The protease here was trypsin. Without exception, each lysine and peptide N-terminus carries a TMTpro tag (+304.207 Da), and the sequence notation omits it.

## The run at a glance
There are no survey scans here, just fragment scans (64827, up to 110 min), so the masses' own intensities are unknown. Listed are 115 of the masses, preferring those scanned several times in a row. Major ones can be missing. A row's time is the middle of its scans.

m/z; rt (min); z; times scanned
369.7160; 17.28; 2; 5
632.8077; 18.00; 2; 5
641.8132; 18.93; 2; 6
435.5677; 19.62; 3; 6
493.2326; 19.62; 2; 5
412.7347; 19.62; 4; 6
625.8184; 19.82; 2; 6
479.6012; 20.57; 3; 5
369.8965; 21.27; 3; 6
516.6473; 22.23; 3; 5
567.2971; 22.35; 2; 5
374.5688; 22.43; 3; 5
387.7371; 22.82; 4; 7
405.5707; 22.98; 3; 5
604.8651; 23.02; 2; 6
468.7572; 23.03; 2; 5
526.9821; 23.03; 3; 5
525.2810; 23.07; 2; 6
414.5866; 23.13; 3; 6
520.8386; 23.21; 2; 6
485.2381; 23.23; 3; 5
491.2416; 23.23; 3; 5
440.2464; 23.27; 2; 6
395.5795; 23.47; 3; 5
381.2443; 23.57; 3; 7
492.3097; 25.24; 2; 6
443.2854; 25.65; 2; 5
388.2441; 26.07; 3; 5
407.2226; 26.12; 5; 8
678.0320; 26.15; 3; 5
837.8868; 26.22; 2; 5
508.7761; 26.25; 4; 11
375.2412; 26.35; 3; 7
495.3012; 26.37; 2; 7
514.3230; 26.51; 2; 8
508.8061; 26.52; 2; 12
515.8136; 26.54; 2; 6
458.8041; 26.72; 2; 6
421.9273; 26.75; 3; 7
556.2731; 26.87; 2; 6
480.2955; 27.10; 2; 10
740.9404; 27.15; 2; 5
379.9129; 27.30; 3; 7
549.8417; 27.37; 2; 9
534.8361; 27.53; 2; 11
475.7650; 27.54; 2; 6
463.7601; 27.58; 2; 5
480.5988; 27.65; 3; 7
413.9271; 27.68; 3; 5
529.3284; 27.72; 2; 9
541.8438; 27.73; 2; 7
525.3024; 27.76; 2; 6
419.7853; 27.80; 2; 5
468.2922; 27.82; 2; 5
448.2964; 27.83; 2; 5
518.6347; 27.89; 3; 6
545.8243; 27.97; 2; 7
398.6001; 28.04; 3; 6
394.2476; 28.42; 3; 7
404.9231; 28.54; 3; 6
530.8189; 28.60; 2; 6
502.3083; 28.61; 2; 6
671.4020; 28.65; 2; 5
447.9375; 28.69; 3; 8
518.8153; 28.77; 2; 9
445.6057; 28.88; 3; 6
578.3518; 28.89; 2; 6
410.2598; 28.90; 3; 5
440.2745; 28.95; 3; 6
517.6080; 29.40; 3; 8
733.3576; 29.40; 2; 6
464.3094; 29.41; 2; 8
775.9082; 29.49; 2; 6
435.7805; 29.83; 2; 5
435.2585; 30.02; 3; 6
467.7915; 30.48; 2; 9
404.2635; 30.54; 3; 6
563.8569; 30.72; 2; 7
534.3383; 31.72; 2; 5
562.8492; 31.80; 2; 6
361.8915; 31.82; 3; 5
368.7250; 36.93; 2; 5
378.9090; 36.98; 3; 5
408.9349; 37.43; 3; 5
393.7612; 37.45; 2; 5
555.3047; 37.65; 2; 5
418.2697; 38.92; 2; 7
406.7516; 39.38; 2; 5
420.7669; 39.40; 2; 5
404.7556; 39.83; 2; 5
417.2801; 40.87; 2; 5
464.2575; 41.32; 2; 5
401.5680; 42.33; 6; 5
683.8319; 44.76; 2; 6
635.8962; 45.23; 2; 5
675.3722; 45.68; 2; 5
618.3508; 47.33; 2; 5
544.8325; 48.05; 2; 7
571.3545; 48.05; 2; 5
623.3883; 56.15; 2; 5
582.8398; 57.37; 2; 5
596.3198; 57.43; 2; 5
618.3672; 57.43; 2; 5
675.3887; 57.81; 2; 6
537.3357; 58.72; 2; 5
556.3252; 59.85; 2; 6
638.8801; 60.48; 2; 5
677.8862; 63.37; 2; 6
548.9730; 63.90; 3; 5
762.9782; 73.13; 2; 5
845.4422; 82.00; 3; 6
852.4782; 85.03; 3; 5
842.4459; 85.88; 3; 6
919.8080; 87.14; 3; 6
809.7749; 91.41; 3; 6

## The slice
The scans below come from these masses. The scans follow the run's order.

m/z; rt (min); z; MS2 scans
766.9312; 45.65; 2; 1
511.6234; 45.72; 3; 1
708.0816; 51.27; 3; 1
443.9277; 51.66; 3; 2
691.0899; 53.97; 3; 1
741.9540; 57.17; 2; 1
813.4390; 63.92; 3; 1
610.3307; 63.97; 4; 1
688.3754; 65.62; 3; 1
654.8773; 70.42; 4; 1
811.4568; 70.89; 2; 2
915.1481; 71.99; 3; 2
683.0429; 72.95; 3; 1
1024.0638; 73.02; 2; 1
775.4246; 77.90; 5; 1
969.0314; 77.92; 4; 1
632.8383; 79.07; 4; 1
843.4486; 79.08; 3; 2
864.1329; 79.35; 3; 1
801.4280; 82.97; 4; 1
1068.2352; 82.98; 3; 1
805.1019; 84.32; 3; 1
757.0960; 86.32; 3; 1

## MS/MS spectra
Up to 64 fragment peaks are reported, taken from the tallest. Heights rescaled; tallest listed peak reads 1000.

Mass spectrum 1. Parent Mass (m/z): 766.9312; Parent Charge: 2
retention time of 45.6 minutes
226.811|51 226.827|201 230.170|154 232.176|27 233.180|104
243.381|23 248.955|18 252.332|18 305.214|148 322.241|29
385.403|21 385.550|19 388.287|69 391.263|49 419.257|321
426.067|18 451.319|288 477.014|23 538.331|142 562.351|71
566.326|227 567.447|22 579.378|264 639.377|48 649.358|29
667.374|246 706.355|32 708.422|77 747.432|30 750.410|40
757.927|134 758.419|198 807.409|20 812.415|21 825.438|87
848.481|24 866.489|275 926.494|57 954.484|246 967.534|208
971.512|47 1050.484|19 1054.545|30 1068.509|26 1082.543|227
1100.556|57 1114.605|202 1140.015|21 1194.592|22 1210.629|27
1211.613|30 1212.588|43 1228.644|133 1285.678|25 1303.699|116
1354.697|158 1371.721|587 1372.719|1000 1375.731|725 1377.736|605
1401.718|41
ID: NFTTGEQK - almost certain
Fragment assignments: whole tag = 305.214, a1 = 391.263, b1 = 419.257, y1 = 451.319, a2 = 538.331, y2-NH3 = 562.351, b2 = 566.326, y2 = 579.378, a3 = 639.377, b3-H2O = 649.358, b3 = 667.374, y3 = 708.422, y4-H2O = 747.432, b4-H2O = 750.410, precursor-H2O++ = 757.927, precursor-NH3++ = 758.419, b5 = 825.438, y5-H2O = 848.481, y5 = 866.489, a6 = 926.494, b6 = 954.484, y6 = 967.534, a7 = 1054.545, b7 = 1082.543, y7 = 1114.605

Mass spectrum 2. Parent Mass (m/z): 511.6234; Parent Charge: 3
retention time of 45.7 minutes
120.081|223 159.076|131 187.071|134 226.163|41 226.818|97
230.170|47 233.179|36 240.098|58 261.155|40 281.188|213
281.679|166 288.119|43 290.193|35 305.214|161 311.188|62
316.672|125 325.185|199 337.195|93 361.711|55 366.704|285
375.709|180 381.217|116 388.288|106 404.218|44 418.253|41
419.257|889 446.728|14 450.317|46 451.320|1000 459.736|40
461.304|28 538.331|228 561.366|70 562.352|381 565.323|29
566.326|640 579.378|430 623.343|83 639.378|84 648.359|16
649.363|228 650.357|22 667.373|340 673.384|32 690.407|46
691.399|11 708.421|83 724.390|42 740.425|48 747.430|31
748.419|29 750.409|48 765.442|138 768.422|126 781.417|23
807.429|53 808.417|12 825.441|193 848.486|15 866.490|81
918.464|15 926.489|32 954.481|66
Same neutral mass as scan 1, in a different charge state and at about the same time. Shared peaks include that scan's b2, b3, b5, b6, y1, y2, y3 and y5.
ID: NFTTGEQK - almost certain
Fragment assignments: Imm-F = 120.081, int(TG) = 159.076, int(GE) = 187.071, y1++ = 226.163, y2-NH3++ = 281.679, int(TGE) = 288.119, y2++ = 290.193, whole tag = 305.214, b1 = 419.257, y1 = 451.320, a2 = 538.331, y2-H2O = 561.366, y2-NH3 = 562.352, b2 = 566.326, y2 = 579.378, a3 = 639.378, b3-H2O = 649.363, b3 = 667.373, y3-H2O = 690.407, y3-NH3 = 691.399, y3 = 708.421, a4 = 740.425, y4-H2O = 747.430, y4-NH3 = 748.419, b4-H2O = 750.409, y4 = 765.442, b4 = 768.422, b5-H2O = 807.429, b5-NH3 = 808.417, b5 = 825.441, y5-H2O = 848.486, y5 = 866.490, a6 = 926.489, b6 = 954.481

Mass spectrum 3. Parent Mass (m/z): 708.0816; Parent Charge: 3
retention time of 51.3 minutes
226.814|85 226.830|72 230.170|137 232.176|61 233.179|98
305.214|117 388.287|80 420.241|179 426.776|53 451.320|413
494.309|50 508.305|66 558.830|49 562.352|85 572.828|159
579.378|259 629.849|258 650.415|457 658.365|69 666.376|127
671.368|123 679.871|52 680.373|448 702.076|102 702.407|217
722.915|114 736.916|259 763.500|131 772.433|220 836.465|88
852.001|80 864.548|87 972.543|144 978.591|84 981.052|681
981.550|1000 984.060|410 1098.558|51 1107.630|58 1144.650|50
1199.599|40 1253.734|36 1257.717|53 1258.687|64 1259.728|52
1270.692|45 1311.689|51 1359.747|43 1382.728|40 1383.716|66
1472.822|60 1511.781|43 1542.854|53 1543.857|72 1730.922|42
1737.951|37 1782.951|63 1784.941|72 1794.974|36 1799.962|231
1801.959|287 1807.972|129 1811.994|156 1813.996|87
ID: DKYENTLAQK - almost certain
Fragment assignments: whole tag = 305.214, b1 = 420.241, b2++ = 426.776, y1 = 451.320, b3++ = 508.305, y2-NH3 = 562.352, b4++ = 572.828, y2 = 579.378, b5++ = 629.849, y3 = 650.415, b6-H2O++ = 671.368, b6++ = 680.373, precursor-H2O+++ = 702.076, precursor-NH3+++ = 702.407, b7++ = 736.916, y4 = 763.500, b8++ = 772.433, b9++ = 836.465, y9++ = 852.001, y5 = 864.548, y6 = 978.591, y7 = 1107.630, b4 = 1144.650, b5 = 1258.687, y8 = 1270.692, b6 = 1359.747, b7 = 1472.822, b8 = 1543.857

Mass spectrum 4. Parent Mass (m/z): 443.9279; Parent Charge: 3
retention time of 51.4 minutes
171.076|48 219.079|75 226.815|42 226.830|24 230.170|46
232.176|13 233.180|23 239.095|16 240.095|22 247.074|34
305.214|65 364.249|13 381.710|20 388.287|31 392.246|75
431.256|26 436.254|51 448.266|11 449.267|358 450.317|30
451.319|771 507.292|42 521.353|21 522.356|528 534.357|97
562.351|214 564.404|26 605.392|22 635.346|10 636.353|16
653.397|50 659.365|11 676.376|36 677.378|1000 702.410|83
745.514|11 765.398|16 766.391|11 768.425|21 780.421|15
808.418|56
ID: SGIDMAK - almost certain
Fragment assignments: int(DM-CO) = 219.079, int(DM) = 247.074, whole tag = 305.214, a1 = 364.249, b1 = 392.246, b2-H2O = 431.256, b2 = 449.267, y1 = 451.319, y2 = 522.356, a3 = 534.357, b3 = 562.351, y3 = 653.397, b4-H2O = 659.365, b4 = 677.378, y4 = 768.425, a5 = 780.421, b5 = 808.418

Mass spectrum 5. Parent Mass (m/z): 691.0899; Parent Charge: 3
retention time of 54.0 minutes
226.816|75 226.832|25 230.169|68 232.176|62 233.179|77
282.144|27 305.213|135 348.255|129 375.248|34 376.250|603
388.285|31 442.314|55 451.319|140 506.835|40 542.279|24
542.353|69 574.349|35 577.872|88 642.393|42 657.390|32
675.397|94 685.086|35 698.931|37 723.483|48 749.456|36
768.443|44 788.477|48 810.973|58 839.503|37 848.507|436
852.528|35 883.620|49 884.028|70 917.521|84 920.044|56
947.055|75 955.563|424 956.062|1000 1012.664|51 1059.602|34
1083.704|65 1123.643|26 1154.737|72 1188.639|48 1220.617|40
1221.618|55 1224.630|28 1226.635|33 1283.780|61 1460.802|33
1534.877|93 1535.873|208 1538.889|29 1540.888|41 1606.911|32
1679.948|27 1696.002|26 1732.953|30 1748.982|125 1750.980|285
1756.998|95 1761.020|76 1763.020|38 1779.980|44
ID: APTTLEAAEKK - almost certain
Fragment assignments: whole tag = 305.213, a1 = 348.255, b1 = 376.250, y2++ = 442.314, y1 = 451.319, y3++ = 506.835, int(PTTLE) = 542.279, y4++ = 542.353, b3 = 574.349, y5++ = 577.872, y6++ = 642.393, b4-H2O = 657.390, b4 = 675.397, precursor-H2O+++ = 685.086, y7++ = 698.931, y8++ = 749.456, b5 = 788.477, b10++ = 810.973, y10-H2O++ = 839.503, y10++ = 848.507, y2 = 883.620, b6 = 917.521, y3 = 1012.664, b8 = 1059.602, y4 = 1083.704, y5 = 1154.737, b9 = 1188.639, y6 = 1283.780, y10 = 1696.002

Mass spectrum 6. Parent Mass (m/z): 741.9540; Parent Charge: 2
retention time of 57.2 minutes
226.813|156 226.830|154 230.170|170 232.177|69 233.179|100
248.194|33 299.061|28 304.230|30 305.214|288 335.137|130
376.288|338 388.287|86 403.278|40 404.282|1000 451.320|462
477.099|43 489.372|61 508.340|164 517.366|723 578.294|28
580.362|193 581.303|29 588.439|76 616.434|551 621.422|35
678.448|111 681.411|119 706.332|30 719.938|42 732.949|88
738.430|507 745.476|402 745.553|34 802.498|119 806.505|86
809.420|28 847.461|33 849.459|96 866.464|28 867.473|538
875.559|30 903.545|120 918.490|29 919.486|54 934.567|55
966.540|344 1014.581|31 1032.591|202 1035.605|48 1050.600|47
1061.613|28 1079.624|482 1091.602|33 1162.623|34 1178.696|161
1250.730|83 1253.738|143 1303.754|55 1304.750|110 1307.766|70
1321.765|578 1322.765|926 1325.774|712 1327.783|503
ID: VLVEGTEK - almost certain
Fragment assignments: whole tag = 305.214, a1 = 376.288, b1 = 404.282, y1 = 451.320, a2 = 489.372, b2 = 517.366, y2 = 580.362, a3 = 588.439, b3 = 616.434, y3 = 681.411, precursor-H2O++ = 732.949, y4 = 738.430, b4 = 745.476, b5 = 802.498, y5-H2O = 849.459, y5 = 867.473, b6 = 903.545, y6 = 966.540, b7-H2O = 1014.581, b7 = 1032.591, y7-H2O = 1061.613, y7 = 1079.624

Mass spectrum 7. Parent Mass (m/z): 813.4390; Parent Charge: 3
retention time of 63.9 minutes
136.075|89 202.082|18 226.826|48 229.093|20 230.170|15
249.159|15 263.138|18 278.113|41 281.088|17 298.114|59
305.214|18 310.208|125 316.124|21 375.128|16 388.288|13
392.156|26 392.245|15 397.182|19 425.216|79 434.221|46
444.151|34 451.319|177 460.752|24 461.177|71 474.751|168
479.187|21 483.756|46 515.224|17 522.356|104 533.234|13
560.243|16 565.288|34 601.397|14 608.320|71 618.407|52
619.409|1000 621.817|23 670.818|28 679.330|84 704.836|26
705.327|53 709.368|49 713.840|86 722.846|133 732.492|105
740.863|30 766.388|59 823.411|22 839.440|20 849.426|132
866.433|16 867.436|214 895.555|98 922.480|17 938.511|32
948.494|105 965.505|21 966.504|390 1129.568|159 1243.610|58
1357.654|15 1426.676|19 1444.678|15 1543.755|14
ID: STDTGTVYNNSVYIPAK - almost certain
Fragment assignments: Imm-Y = 136.075, int(NS) = 202.082, int(NN) = 229.093, int(VY) = 263.138, int(YN) = 278.113, int(NNS-H2O) = 298.114, whole tag = 305.214, y3++ = 310.208, int(NNS) = 316.124, int(YNN) = 392.156, b1 = 392.245, y1 = 451.319, int(YNNS) = 479.187, y2 = 522.356, y3-H2O = 601.397, b3 = 608.320, y3 = 619.409, b4 = 709.368, y4 = 732.492, b5 = 766.388, a6 = 839.440, b6-H2O = 849.426, b6 = 867.436, y5 = 895.555, a7 = 938.511, b7-H2O = 948.494, b7 = 966.504, b8 = 1129.568, b9 = 1243.610, b10 = 1357.654, b11-H2O = 1426.676, b11 = 1444.678, b12 = 1543.755

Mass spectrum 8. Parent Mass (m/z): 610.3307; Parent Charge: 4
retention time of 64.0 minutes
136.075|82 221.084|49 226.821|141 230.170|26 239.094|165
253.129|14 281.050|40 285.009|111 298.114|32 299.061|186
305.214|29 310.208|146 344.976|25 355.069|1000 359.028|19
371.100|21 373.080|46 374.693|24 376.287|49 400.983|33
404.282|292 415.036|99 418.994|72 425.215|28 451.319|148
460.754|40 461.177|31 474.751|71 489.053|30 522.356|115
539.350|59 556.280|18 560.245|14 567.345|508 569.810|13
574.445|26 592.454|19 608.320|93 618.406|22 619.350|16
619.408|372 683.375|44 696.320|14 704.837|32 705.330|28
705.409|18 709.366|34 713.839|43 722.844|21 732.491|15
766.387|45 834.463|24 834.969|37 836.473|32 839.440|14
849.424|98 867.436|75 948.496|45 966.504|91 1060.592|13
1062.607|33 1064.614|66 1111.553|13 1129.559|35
Same neutral mass as scan 7, in a different charge state and at about the same time. The peaks in common include scan 7's b6, b7, b8, y1, y2, y3, y3++ and y4.
ID: STDTGTVYNNSVYIPAK - almost certain
Fragment assignments: Imm-Y = 136.075, whole tag = 305.214, y3++ = 310.208, y1 = 451.319, y2 = 522.356, b3 = 608.320, y3 = 619.408, b4 = 709.366, y4 = 732.491, b5 = 766.387, a6 = 839.440, b6-H2O = 849.424, b6 = 867.436, b7-H2O = 948.496, b7 = 966.504, b8-H2O = 1111.553, b8 = 1129.559

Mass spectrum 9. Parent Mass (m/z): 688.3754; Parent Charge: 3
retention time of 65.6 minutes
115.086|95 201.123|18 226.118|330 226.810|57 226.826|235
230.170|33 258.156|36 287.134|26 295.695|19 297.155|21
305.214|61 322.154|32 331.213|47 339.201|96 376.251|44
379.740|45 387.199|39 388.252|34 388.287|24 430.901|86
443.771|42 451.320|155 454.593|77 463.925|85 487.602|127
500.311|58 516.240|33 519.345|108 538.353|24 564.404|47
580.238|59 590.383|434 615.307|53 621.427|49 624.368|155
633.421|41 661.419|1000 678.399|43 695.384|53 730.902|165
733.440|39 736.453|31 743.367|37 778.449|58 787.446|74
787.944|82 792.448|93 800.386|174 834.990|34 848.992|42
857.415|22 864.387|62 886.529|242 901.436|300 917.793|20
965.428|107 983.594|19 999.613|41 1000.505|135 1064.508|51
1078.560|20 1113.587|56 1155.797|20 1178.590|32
ID: TLAAPQLVTGQVEEM[Oxidation]R - almost certain
Fragment assignments: y2-CH4SO = 258.156, int(TGQ) = 287.134, int(APQ) = 297.155, whole tag = 305.214, y2 = 322.154, int(PQL) = 339.201, y3-CH4SO = 387.199, y4-CH4SO = 516.240, b2 = 519.345, y4 = 580.238, b3 = 590.383, y5-CH4SO = 615.307, a4 = 633.421, b4 = 661.419, y6-CH4SO = 743.367, y7-CH4SO = 800.386, y7 = 864.387, b6 = 886.529, y8-CH4SO = 901.436, y8 = 965.428, b7 = 999.613, y9-CH4SO = 1000.505, y9 = 1064.508, y10-CH4SO = 1113.587

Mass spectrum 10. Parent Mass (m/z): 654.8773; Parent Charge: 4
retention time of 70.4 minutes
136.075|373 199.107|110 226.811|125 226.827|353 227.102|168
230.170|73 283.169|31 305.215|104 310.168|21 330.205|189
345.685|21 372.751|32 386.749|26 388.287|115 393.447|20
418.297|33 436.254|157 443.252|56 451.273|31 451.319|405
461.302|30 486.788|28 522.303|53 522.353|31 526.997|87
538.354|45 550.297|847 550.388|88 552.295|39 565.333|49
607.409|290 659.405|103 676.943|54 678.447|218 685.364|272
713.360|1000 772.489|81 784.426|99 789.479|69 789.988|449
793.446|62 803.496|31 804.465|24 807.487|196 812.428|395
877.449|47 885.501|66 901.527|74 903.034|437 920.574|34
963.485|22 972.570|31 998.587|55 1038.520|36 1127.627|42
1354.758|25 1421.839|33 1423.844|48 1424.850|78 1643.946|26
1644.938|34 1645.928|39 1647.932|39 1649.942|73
ID: MNYVPEPEKIEAGVK - almost certain
Fragment assignments: Imm-Y = 136.075, int(PE-CO) = 199.107, int(PE) = 227.102, whole tag = 305.215, b1 = 436.254, y1 = 451.319, a2 = 522.303, y9+++ = 526.997, b2 = 550.297, y2 = 550.388, y3 = 607.409, int(PEK) = 659.405, y7++ = 676.943, y4 = 678.447, a3 = 685.364, b3 = 713.360, int(PEKI) = 772.489, y5-H2O = 789.479, y9++ = 789.988, y5 = 807.487, b4 = 812.428, int(PEPEK) = 885.501, int(PEKIE) = 901.527, y11++ = 903.034, y6 = 920.574, int(PEKIEA) = 972.570, int(PEPEKI) = 998.587, b6 = 1038.520

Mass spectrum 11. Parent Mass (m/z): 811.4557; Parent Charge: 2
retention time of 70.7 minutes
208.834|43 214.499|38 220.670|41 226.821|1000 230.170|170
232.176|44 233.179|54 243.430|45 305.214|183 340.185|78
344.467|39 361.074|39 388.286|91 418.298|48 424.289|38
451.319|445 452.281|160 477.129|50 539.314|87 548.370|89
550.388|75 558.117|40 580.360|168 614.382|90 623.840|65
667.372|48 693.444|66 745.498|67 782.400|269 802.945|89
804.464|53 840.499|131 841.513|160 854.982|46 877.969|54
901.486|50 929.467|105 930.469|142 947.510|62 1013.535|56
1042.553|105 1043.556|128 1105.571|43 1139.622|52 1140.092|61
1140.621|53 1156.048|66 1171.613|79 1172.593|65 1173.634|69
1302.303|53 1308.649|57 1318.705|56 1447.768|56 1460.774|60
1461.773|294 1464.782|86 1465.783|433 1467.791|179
ID: FSQDFIEK - almost certain
Fragment assignments: whole tag = 305.214, a1 = 424.289, y1 = 451.319, b1 = 452.281, b2 = 539.314, y2 = 580.360, b3 = 667.372, y3 = 693.444, b4 = 782.400, precursor-NH3++ = 802.945, b5 = 929.467, b6 = 1042.553, b6 iso1 = 1043.556

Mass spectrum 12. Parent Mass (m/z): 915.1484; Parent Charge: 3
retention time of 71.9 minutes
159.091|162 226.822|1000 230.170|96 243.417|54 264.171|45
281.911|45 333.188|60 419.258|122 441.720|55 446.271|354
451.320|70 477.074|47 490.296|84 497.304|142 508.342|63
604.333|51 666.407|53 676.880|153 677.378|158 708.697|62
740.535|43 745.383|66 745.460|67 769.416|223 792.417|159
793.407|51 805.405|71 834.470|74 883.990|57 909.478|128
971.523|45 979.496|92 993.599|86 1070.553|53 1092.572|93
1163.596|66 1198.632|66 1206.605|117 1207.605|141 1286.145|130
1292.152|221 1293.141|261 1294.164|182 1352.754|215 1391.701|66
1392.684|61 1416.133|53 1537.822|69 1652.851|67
ID: NANSTWLN[Deamidated]GQPFDKDLSAR - almost certain
Fragment assignments: Imm-W = 159.091, y3 = 333.188, b1 = 419.258, y4 = 446.271, b2 = 490.296, y6++ = 497.304, b3 = 604.333, y9++ = 676.880, y9++ iso1 = 677.378, y11++ = 769.416, b5 = 792.417, precursor-NH3+++ = 909.478, y6 = 993.599, y16++ = 1070.553, b8 = 1206.605, b8 iso1 = 1207.605, y9 = 1352.754, b10 = 1391.701, y11 = 1537.822, y12 = 1652.851

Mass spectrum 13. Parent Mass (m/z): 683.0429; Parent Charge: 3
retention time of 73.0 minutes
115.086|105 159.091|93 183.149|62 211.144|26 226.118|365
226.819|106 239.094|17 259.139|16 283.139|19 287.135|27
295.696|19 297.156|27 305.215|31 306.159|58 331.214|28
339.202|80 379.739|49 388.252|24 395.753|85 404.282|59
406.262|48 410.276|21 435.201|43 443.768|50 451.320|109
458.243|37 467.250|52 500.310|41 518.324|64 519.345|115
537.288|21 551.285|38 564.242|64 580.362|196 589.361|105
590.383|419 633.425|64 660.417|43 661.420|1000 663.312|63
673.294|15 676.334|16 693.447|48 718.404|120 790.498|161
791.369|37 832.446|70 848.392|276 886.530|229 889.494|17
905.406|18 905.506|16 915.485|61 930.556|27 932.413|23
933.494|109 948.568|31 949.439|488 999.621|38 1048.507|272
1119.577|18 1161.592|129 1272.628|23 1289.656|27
Compared with scan 9, this peptide measures about 16.00 Da lighter. Recurring here: scan 9's b2, b3, b4, b6 and b7. Shifted by that mass: that scan's y2 to 306.159, y4 to 564.242, y7 to 848.392, y8 to 949.439, y9 to 1048.507.
ID: TLAAPQLVTGQVEEMR - almost certain
Fragment assignments: int(PQ) = 226.118, int(TGQ) = 287.135, int(APQ) = 297.156, whole tag = 305.215, y2 = 306.159, int(PQL) = 339.202, b1 = 406.262, y3 = 435.201, b2 = 519.345, y4 = 564.242, b3 = 590.383, a4 = 633.425, b4 = 661.420, y5 = 663.312, y6 = 791.369, y7 = 848.392, b6 = 886.530, y8-NH3 = 932.413, y8 = 949.439, b7 = 999.621, y9 = 1048.507, y10 = 1161.592, y11-NH3 = 1272.628, y11 = 1289.656
Further peaks fit a co-eluting peptide: VNAENTWMSGPQYGTPIEK, charge 4, m/z 683.36; its peaks: y1 = 451.320, b2 = 518.324, y2 = 580.362, b3 = 589.361, y3 = 693.447, b4 = 718.404, y4 = 790.498, b5 = 832.446, b6 = 933.494, y6 = 948.568, b7 = 1119.577

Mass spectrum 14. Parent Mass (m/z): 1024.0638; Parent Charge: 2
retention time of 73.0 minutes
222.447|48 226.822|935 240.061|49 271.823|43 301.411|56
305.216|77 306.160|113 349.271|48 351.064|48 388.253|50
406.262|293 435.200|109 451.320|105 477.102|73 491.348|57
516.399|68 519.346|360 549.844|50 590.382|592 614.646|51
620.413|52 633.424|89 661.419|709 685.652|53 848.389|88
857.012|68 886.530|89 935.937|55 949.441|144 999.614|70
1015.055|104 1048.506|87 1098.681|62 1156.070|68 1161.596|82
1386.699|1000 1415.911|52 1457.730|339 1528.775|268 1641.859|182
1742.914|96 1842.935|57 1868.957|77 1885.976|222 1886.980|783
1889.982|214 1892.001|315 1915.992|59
Same neutral mass as scan 13, at another charge and at about the same time. Recurring here: scan 13's b6, b7, y2, y3, y7, y8, y9 and y10.
ID: TLAAPQLVTGQVEEMR - almost certain
Fragment assignments: whole tag = 305.216, y2 = 306.160, b1 = 406.262, y3 = 435.200, a2 = 491.348, b2 = 519.346, b3 = 590.382, a4 = 633.424, b4 = 661.419, y7 = 848.389, b6 = 886.530, y8 = 949.441, b7 = 999.614, precursor-H2O++ = 1015.055, y9 = 1048.506, b8 = 1098.681, y10 = 1161.596, y12 = 1386.699, y13 = 1457.730, y14 = 1528.775, y15 = 1641.859

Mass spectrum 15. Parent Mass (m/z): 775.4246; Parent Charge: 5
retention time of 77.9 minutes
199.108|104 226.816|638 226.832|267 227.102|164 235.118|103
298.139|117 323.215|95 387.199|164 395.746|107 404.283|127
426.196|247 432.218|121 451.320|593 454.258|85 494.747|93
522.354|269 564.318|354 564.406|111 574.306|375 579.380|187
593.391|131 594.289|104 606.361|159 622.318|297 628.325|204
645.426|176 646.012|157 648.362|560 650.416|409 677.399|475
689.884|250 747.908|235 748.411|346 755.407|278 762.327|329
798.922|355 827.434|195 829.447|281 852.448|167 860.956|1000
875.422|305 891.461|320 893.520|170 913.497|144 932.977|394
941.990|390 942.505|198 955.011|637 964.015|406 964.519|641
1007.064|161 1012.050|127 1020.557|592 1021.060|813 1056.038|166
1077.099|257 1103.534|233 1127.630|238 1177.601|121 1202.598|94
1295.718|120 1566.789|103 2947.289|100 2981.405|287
ID: VMAAIEEEPVRQPATLIPEAQPAPHQWQK - almost certain
Fragment assignments: int(EP-CO) = 199.108, int(EP) = 227.102, int(PH) = 235.118, int(PEA) = 298.139, b1 = 404.283, int(PEAQ) = 426.196, y1 = 451.320, y6++ = 564.318, y12+++ = 574.306, y2 = 579.380, int(PEAQPA) = 594.289, b3 = 606.361, y8++ = 648.362, b4 = 677.399, y10++ = 747.908, y10++ iso1 = 748.411, b12++ = 829.447, y12-NH3++ = 852.448, y12++ = 860.956, y4 = 893.520, b14++ = 913.497, y22+++ = 942.505, b15-H2O++ = 955.011, b15++ = 964.015, b15++ iso1 = 964.519, b16-NH3++ = 1012.050, b16++ = 1020.557, b16++ iso1 = 1021.060, b17++ = 1077.099, y6 = 1127.630, b8 = 1177.601, y8 = 1295.718

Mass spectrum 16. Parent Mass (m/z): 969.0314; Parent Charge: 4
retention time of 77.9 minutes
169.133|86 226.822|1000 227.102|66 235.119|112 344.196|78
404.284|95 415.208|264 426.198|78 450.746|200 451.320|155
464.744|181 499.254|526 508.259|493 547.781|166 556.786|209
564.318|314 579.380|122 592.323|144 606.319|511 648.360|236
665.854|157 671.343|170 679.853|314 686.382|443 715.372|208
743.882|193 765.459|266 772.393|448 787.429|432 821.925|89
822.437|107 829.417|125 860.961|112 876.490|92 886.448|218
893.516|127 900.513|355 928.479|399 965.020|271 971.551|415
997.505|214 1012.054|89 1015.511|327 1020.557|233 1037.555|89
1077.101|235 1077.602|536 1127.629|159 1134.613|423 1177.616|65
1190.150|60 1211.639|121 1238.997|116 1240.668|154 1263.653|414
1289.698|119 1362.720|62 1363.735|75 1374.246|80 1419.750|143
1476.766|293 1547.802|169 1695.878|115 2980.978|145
The same neutral mass as scan 15, at another charge and at about the same time. The peaks in common include that scan's b17++, y1, y2, y4, y6, y6++, y8++ and y12++.
ID: VMAAIEEEPVRQPATLIPEAQPAPHQWQK - highly likely
Fragment assignments: y5+++ = 344.196, b1 = 404.284, y1 = 451.320, y6++ = 564.318, y2 = 579.380, y8++ = 648.360, y3 = 765.459, y12++ = 860.961, y4-NH3 = 876.490, y4 = 893.516, b16-NH3++ = 1012.054, b16++ = 1020.557, b17++ = 1077.101, b17++ iso1 = 1077.602, y6 = 1127.629, b8 = 1177.616, b19++ = 1190.150, b21++ = 1289.698
Further peaks fit a co-eluting peptide: NHDTGVSPVFAGGVEYAITPEIATR, charge 3, m/z 969.17; its peaks: b3 = 671.343, y6 = 686.382, b4 = 772.393, y7 = 787.429, b5 = 829.417, y8 = 900.513, b6 = 928.479, y9 = 971.551, b7 = 1015.511, y10 = 1134.613, b9 = 1211.639, y11 = 1263.653, y12 = 1362.720, y13 = 1419.750, y14 = 1476.766, y15 = 1547.802

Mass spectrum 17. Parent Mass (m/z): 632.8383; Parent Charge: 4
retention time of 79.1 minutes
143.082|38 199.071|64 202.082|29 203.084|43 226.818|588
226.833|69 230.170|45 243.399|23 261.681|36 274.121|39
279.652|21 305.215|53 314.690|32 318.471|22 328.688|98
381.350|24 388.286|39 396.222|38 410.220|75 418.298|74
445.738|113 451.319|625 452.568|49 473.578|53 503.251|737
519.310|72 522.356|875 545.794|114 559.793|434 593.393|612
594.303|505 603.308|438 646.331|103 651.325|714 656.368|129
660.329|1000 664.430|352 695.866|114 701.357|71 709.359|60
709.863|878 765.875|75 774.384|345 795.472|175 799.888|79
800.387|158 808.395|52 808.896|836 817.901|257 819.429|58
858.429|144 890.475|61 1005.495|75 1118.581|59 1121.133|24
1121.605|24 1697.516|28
ID: VDHYADLSNVESVMAAAK - almost certain
Fragment assignments: int(AA) = 143.082, int(SN) = 202.082, int(MA) = 203.084, y2++ = 261.681, int(MAA) = 274.121, whole tag = 305.215, b3++ = 328.688, b4++ = 410.220, b5++ = 445.738, y1 = 451.319, b6++ = 503.251, b2 = 519.310, y2 = 522.356, b7++ = 559.793, y3 = 593.393, b8-H2O++ = 594.303, b8++ = 603.308, b9-H2O++ = 651.325, b3 = 656.368, b9++ = 660.329, y4 = 664.430, b10-NH3++ = 701.357, b10++ = 709.863, b11-NH3++ = 765.875, b11++ = 774.384, y5 = 795.472, b12-H2O++ = 808.896, b12++ = 817.901, b4 = 819.429, b13-H2O++ = 858.429, b5 = 890.475, b6 = 1005.495, b7 = 1118.581

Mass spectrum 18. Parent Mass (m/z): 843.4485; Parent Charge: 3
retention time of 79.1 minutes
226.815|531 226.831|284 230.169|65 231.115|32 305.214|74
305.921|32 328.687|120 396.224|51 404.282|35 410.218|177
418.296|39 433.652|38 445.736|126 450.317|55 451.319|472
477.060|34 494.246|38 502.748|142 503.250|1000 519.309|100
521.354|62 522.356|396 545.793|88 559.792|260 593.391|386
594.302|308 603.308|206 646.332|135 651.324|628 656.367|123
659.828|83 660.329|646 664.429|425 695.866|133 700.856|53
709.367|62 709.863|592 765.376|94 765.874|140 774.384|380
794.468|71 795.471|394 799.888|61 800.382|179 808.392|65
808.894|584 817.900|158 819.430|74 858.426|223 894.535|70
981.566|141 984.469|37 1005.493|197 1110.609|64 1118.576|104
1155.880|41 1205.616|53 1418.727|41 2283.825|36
Same neutral mass as scan 17, in a different charge state and at about the same time. Recurring here: that scan's b10++, b11++, b12++, y1, y2, y3, y4 and y5.
ID: VDHYADLSNVESVMAAAK - almost certain
Fragment assignments: int(VM) = 231.115, whole tag = 305.214, b3++ = 328.687, b1 = 404.282, b4++ = 410.218, b5++ = 445.736, y1 = 451.319, b6-H2O++ = 494.246, b6++ = 503.250, b2 = 519.309, y2 = 522.356, b7++ = 559.792, y3 = 593.391, b8-H2O++ = 594.302, b8++ = 603.308, b9-H2O++ = 651.324, b3 = 656.367, b9++ = 660.329, y4 = 664.429, b10-H2O++ = 700.856, b10++ = 709.863, b11-H2O++ = 765.376, b11-NH3++ = 765.874, b11++ = 774.384, y5 = 795.471, b12-H2O++ = 808.894, b12++ = 817.900, b4 = 819.430, b13-H2O++ = 858.426, y6 = 894.535, y7 = 981.566, b6 = 1005.493, y8 = 1110.609, b7 = 1118.576, b8 = 1205.616, b10 = 1418.727

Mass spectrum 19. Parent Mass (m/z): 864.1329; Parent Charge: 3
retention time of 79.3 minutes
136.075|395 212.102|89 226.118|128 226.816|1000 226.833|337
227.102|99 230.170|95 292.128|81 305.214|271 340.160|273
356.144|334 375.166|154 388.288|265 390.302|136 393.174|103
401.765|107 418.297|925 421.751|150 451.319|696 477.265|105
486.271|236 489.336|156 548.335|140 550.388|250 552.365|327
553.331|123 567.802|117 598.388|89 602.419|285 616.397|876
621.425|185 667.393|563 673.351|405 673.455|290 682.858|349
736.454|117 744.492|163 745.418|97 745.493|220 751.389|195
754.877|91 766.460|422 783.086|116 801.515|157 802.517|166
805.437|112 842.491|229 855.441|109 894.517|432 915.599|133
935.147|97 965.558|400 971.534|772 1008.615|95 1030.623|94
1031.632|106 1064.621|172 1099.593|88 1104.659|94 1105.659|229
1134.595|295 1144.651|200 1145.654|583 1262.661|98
ID: LPTPEEYQTYVAQVDKT - almost certain
Fragment assignments: Imm-Y = 136.075, whole tag = 305.214, int(PEE) = 356.144, int(YQT-H2O) = 375.166, a1 = 390.302, int(YQT) = 393.174, b1 = 418.297, y2 = 552.365, b3-H2O = 598.388, b3 = 616.397, y3 = 667.393, y4 = 766.460, b5 = 842.491, y5 = 894.517, y6 = 965.558, b6 = 971.534, y7 = 1064.621, b7 = 1134.595, b8 = 1262.661

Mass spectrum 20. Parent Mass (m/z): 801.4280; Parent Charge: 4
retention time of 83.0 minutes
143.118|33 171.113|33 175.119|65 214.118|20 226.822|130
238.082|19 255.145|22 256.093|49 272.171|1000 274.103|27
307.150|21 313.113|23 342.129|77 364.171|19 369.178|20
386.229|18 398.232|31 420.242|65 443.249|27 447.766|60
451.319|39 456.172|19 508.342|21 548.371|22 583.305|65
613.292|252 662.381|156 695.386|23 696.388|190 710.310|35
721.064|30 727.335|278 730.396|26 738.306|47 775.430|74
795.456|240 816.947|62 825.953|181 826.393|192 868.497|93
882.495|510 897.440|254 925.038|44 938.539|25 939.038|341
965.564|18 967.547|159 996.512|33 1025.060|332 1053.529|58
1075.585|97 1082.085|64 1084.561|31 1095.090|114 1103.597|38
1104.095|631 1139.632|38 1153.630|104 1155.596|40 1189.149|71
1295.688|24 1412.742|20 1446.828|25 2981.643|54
ID: DYLVVATTRPETLLGDTGVAVNPEDPR - almost certain
Fragment assignments: int(VA-CO) = 143.118, int(VA) = 171.113, y1 = 175.119, int(VN) = 214.118, y2-NH3 = 255.145, int(GDT-H2O) = 256.093, y2 = 272.171, int(GDT) = 274.103, y5++ = 307.150, int(PED) = 342.129, y6++ = 364.171, b1 = 420.242, int(NPED) = 456.172, b2 = 583.305, y5 = 613.292, b9++ = 662.381, b3 = 696.388, y6-NH3 = 710.310, y6 = 727.335, b11++ = 775.430, b4 = 795.456, b12-H2O++ = 816.947, b12++ = 825.953, b13++ = 882.495, y8 = 897.440, b14++ = 939.038, b6 = 965.564, b15++ = 967.547, y9 = 996.512, b16++ = 1025.060, y10 = 1053.529, b17++ = 1075.585, b18-H2O++ = 1095.090, b18++ = 1104.095, b19++ = 1153.630, b20++ = 1189.149

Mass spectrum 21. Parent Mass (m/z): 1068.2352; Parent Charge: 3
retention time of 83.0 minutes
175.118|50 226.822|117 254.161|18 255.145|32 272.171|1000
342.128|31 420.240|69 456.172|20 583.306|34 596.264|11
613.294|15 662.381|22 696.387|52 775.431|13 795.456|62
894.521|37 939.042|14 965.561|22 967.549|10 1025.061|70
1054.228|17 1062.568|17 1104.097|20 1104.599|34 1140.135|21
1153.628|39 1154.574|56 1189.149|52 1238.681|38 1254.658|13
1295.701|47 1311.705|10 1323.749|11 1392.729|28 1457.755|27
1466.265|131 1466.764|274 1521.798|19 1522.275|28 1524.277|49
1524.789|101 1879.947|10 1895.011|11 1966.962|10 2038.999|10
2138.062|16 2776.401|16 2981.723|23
Same neutral mass as scan 20, in a different charge state and at about the same time. The peaks in common include that scan's b15++, b16++, b18++, b19++, b20++, y1, y2 and y5.
ID: DYLVVATTRPETLLGDTGVAVNPEDPR - almost certain
Fragment assignments: y1 = 175.118, y2-H2O = 254.161, y2-NH3 = 255.145, y2 = 272.171, int(PED) = 342.128, b1 = 420.240, int(NPED) = 456.172, b2 = 583.306, y5-NH3 = 596.264, y5 = 613.294, b9++ = 662.381, b3 = 696.387, b11++ = 775.431, b4 = 795.456, b5 = 894.521, b14++ = 939.042, b6 = 965.561, b15++ = 967.549, b16++ = 1025.061, precursor-NH3+++ = 1062.568, b18++ = 1104.097, b18++ iso1 = 1104.599, b19++ = 1153.628, y11 = 1154.574, b20++ = 1189.149, b21++ = 1238.681, b22++ = 1295.701, b9 = 1323.749, b25-NH3++ = 1457.755, b25++ = 1466.265, b25++ iso1 = 1466.764, y18 = 1879.947

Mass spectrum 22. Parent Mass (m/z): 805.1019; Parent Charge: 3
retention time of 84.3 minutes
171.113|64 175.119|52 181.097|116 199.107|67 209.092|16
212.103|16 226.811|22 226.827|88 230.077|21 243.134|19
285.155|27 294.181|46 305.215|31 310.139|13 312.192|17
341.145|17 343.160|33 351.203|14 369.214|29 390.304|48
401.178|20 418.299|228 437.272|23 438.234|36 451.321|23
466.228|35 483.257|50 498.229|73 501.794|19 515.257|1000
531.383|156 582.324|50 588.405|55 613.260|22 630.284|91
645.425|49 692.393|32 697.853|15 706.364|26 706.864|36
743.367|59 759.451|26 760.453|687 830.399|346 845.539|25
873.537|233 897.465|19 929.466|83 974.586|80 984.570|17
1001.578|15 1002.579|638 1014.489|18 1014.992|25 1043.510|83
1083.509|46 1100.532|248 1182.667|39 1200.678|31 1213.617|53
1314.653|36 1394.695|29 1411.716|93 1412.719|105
ID: ILGGDLEPTLGNVSLDPNER - almost certain
Fragment assignments: int(LG) = 171.113, y1 = 175.119, int(PT-H2O) = 181.097, int(PT) = 199.107, int(PN) = 212.103, int(GGD) = 230.077, int(LE) = 243.134, int(LGN) = 285.155, int(PTL-H2O) = 294.181, whole tag = 305.215, int(PTL) = 312.192, int(PNE) = 341.145, int(LGGD) = 343.160, int(PTLG) = 369.214, a1 = 390.304, y3-NH3 = 401.178, b1 = 418.299, int(PTLGN) = 483.257, y4-NH3 = 498.229, y4 = 515.257, b2 = 531.383, int(PTLGNV) = 582.324, b3 = 588.405, y5-NH3 = 613.260, y5 = 630.284, b4 = 645.425, y13-NH3++ = 697.853, y13++ = 706.364, y13++ iso1 = 706.864, y6 = 743.367, b5 = 760.453, y7 = 830.399, a6 = 845.539, b6 = 873.537, y8 = 929.466, a7 = 974.586, b7-H2O = 984.570, b7 = 1002.579, y9 = 1043.510, y10-NH3 = 1083.509, y10 = 1100.532, b9-H2O = 1182.667, b9 = 1200.678, y11 = 1213.617, y12 = 1314.653, y13-NH3 = 1394.695, y13 = 1411.716, y13 iso1 = 1412.719

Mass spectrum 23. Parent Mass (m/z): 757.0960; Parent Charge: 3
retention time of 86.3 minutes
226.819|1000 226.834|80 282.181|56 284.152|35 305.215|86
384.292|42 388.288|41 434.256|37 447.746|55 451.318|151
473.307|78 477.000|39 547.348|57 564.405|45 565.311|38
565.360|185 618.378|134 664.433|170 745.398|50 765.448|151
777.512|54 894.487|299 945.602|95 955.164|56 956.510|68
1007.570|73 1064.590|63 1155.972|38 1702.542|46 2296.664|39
ID: ELAFQ[Deamidated]IGMEPAIVNK - almost certain
Fragment assignments: int(PAI) = 282.181, whole tag = 305.215, b1 = 434.256, y1 = 451.318, y6++ = 473.307, y2-H2O = 547.348, y2 = 565.360, b3 = 618.378, y3 = 664.433, b4 = 765.448, y4 = 777.512, b5 = 894.487, y6 = 945.602, b6 = 1007.570, b7 = 1064.590

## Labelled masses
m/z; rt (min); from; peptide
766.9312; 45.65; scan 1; NFTTGEQK
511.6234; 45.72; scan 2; NFTTGEQK
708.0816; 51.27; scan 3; DKYENTLAQK
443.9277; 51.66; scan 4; SGIDMAK
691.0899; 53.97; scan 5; APTTLEAAEKK
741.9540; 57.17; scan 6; VLVEGTEK
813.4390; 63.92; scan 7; STDTGTVYNNSVYIPAK
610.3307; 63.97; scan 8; STDTGTVYNNSVYIPAK
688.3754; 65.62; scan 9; TLAAPQLVTGQVEEM[Oxidation]R
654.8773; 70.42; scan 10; MNYVPEPEKIEAGVK
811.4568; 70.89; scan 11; FSQDFIEK
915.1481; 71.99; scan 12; NANSTWLN[Deamidated]GQPFDKDLSAR
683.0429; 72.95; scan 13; TLAAPQLVTGQVEEMR
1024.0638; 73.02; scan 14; TLAAPQLVTGQVEEMR
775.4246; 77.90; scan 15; VMAAIEEEPVRQPATLIPEAQPAPHQWQK
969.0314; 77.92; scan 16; VMAAIEEEPVRQPATLIPEAQPAPHQWQK
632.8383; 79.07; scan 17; VDHYADLSNVESVMAAAK
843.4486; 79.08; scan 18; VDHYADLSNVESVMAAAK
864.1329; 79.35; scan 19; LPTPEEYQTYVAQVDKT
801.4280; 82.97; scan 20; DYLVVATTRPETLLGDTGVAVNPEDPR
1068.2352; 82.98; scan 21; DYLVVATTRPETLLGDTGVAVNPEDPR
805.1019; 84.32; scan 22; ILGGDLEPTLGNVSLDPNER
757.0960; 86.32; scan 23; ELAFQ[Deamidated]IGMEPAIVNK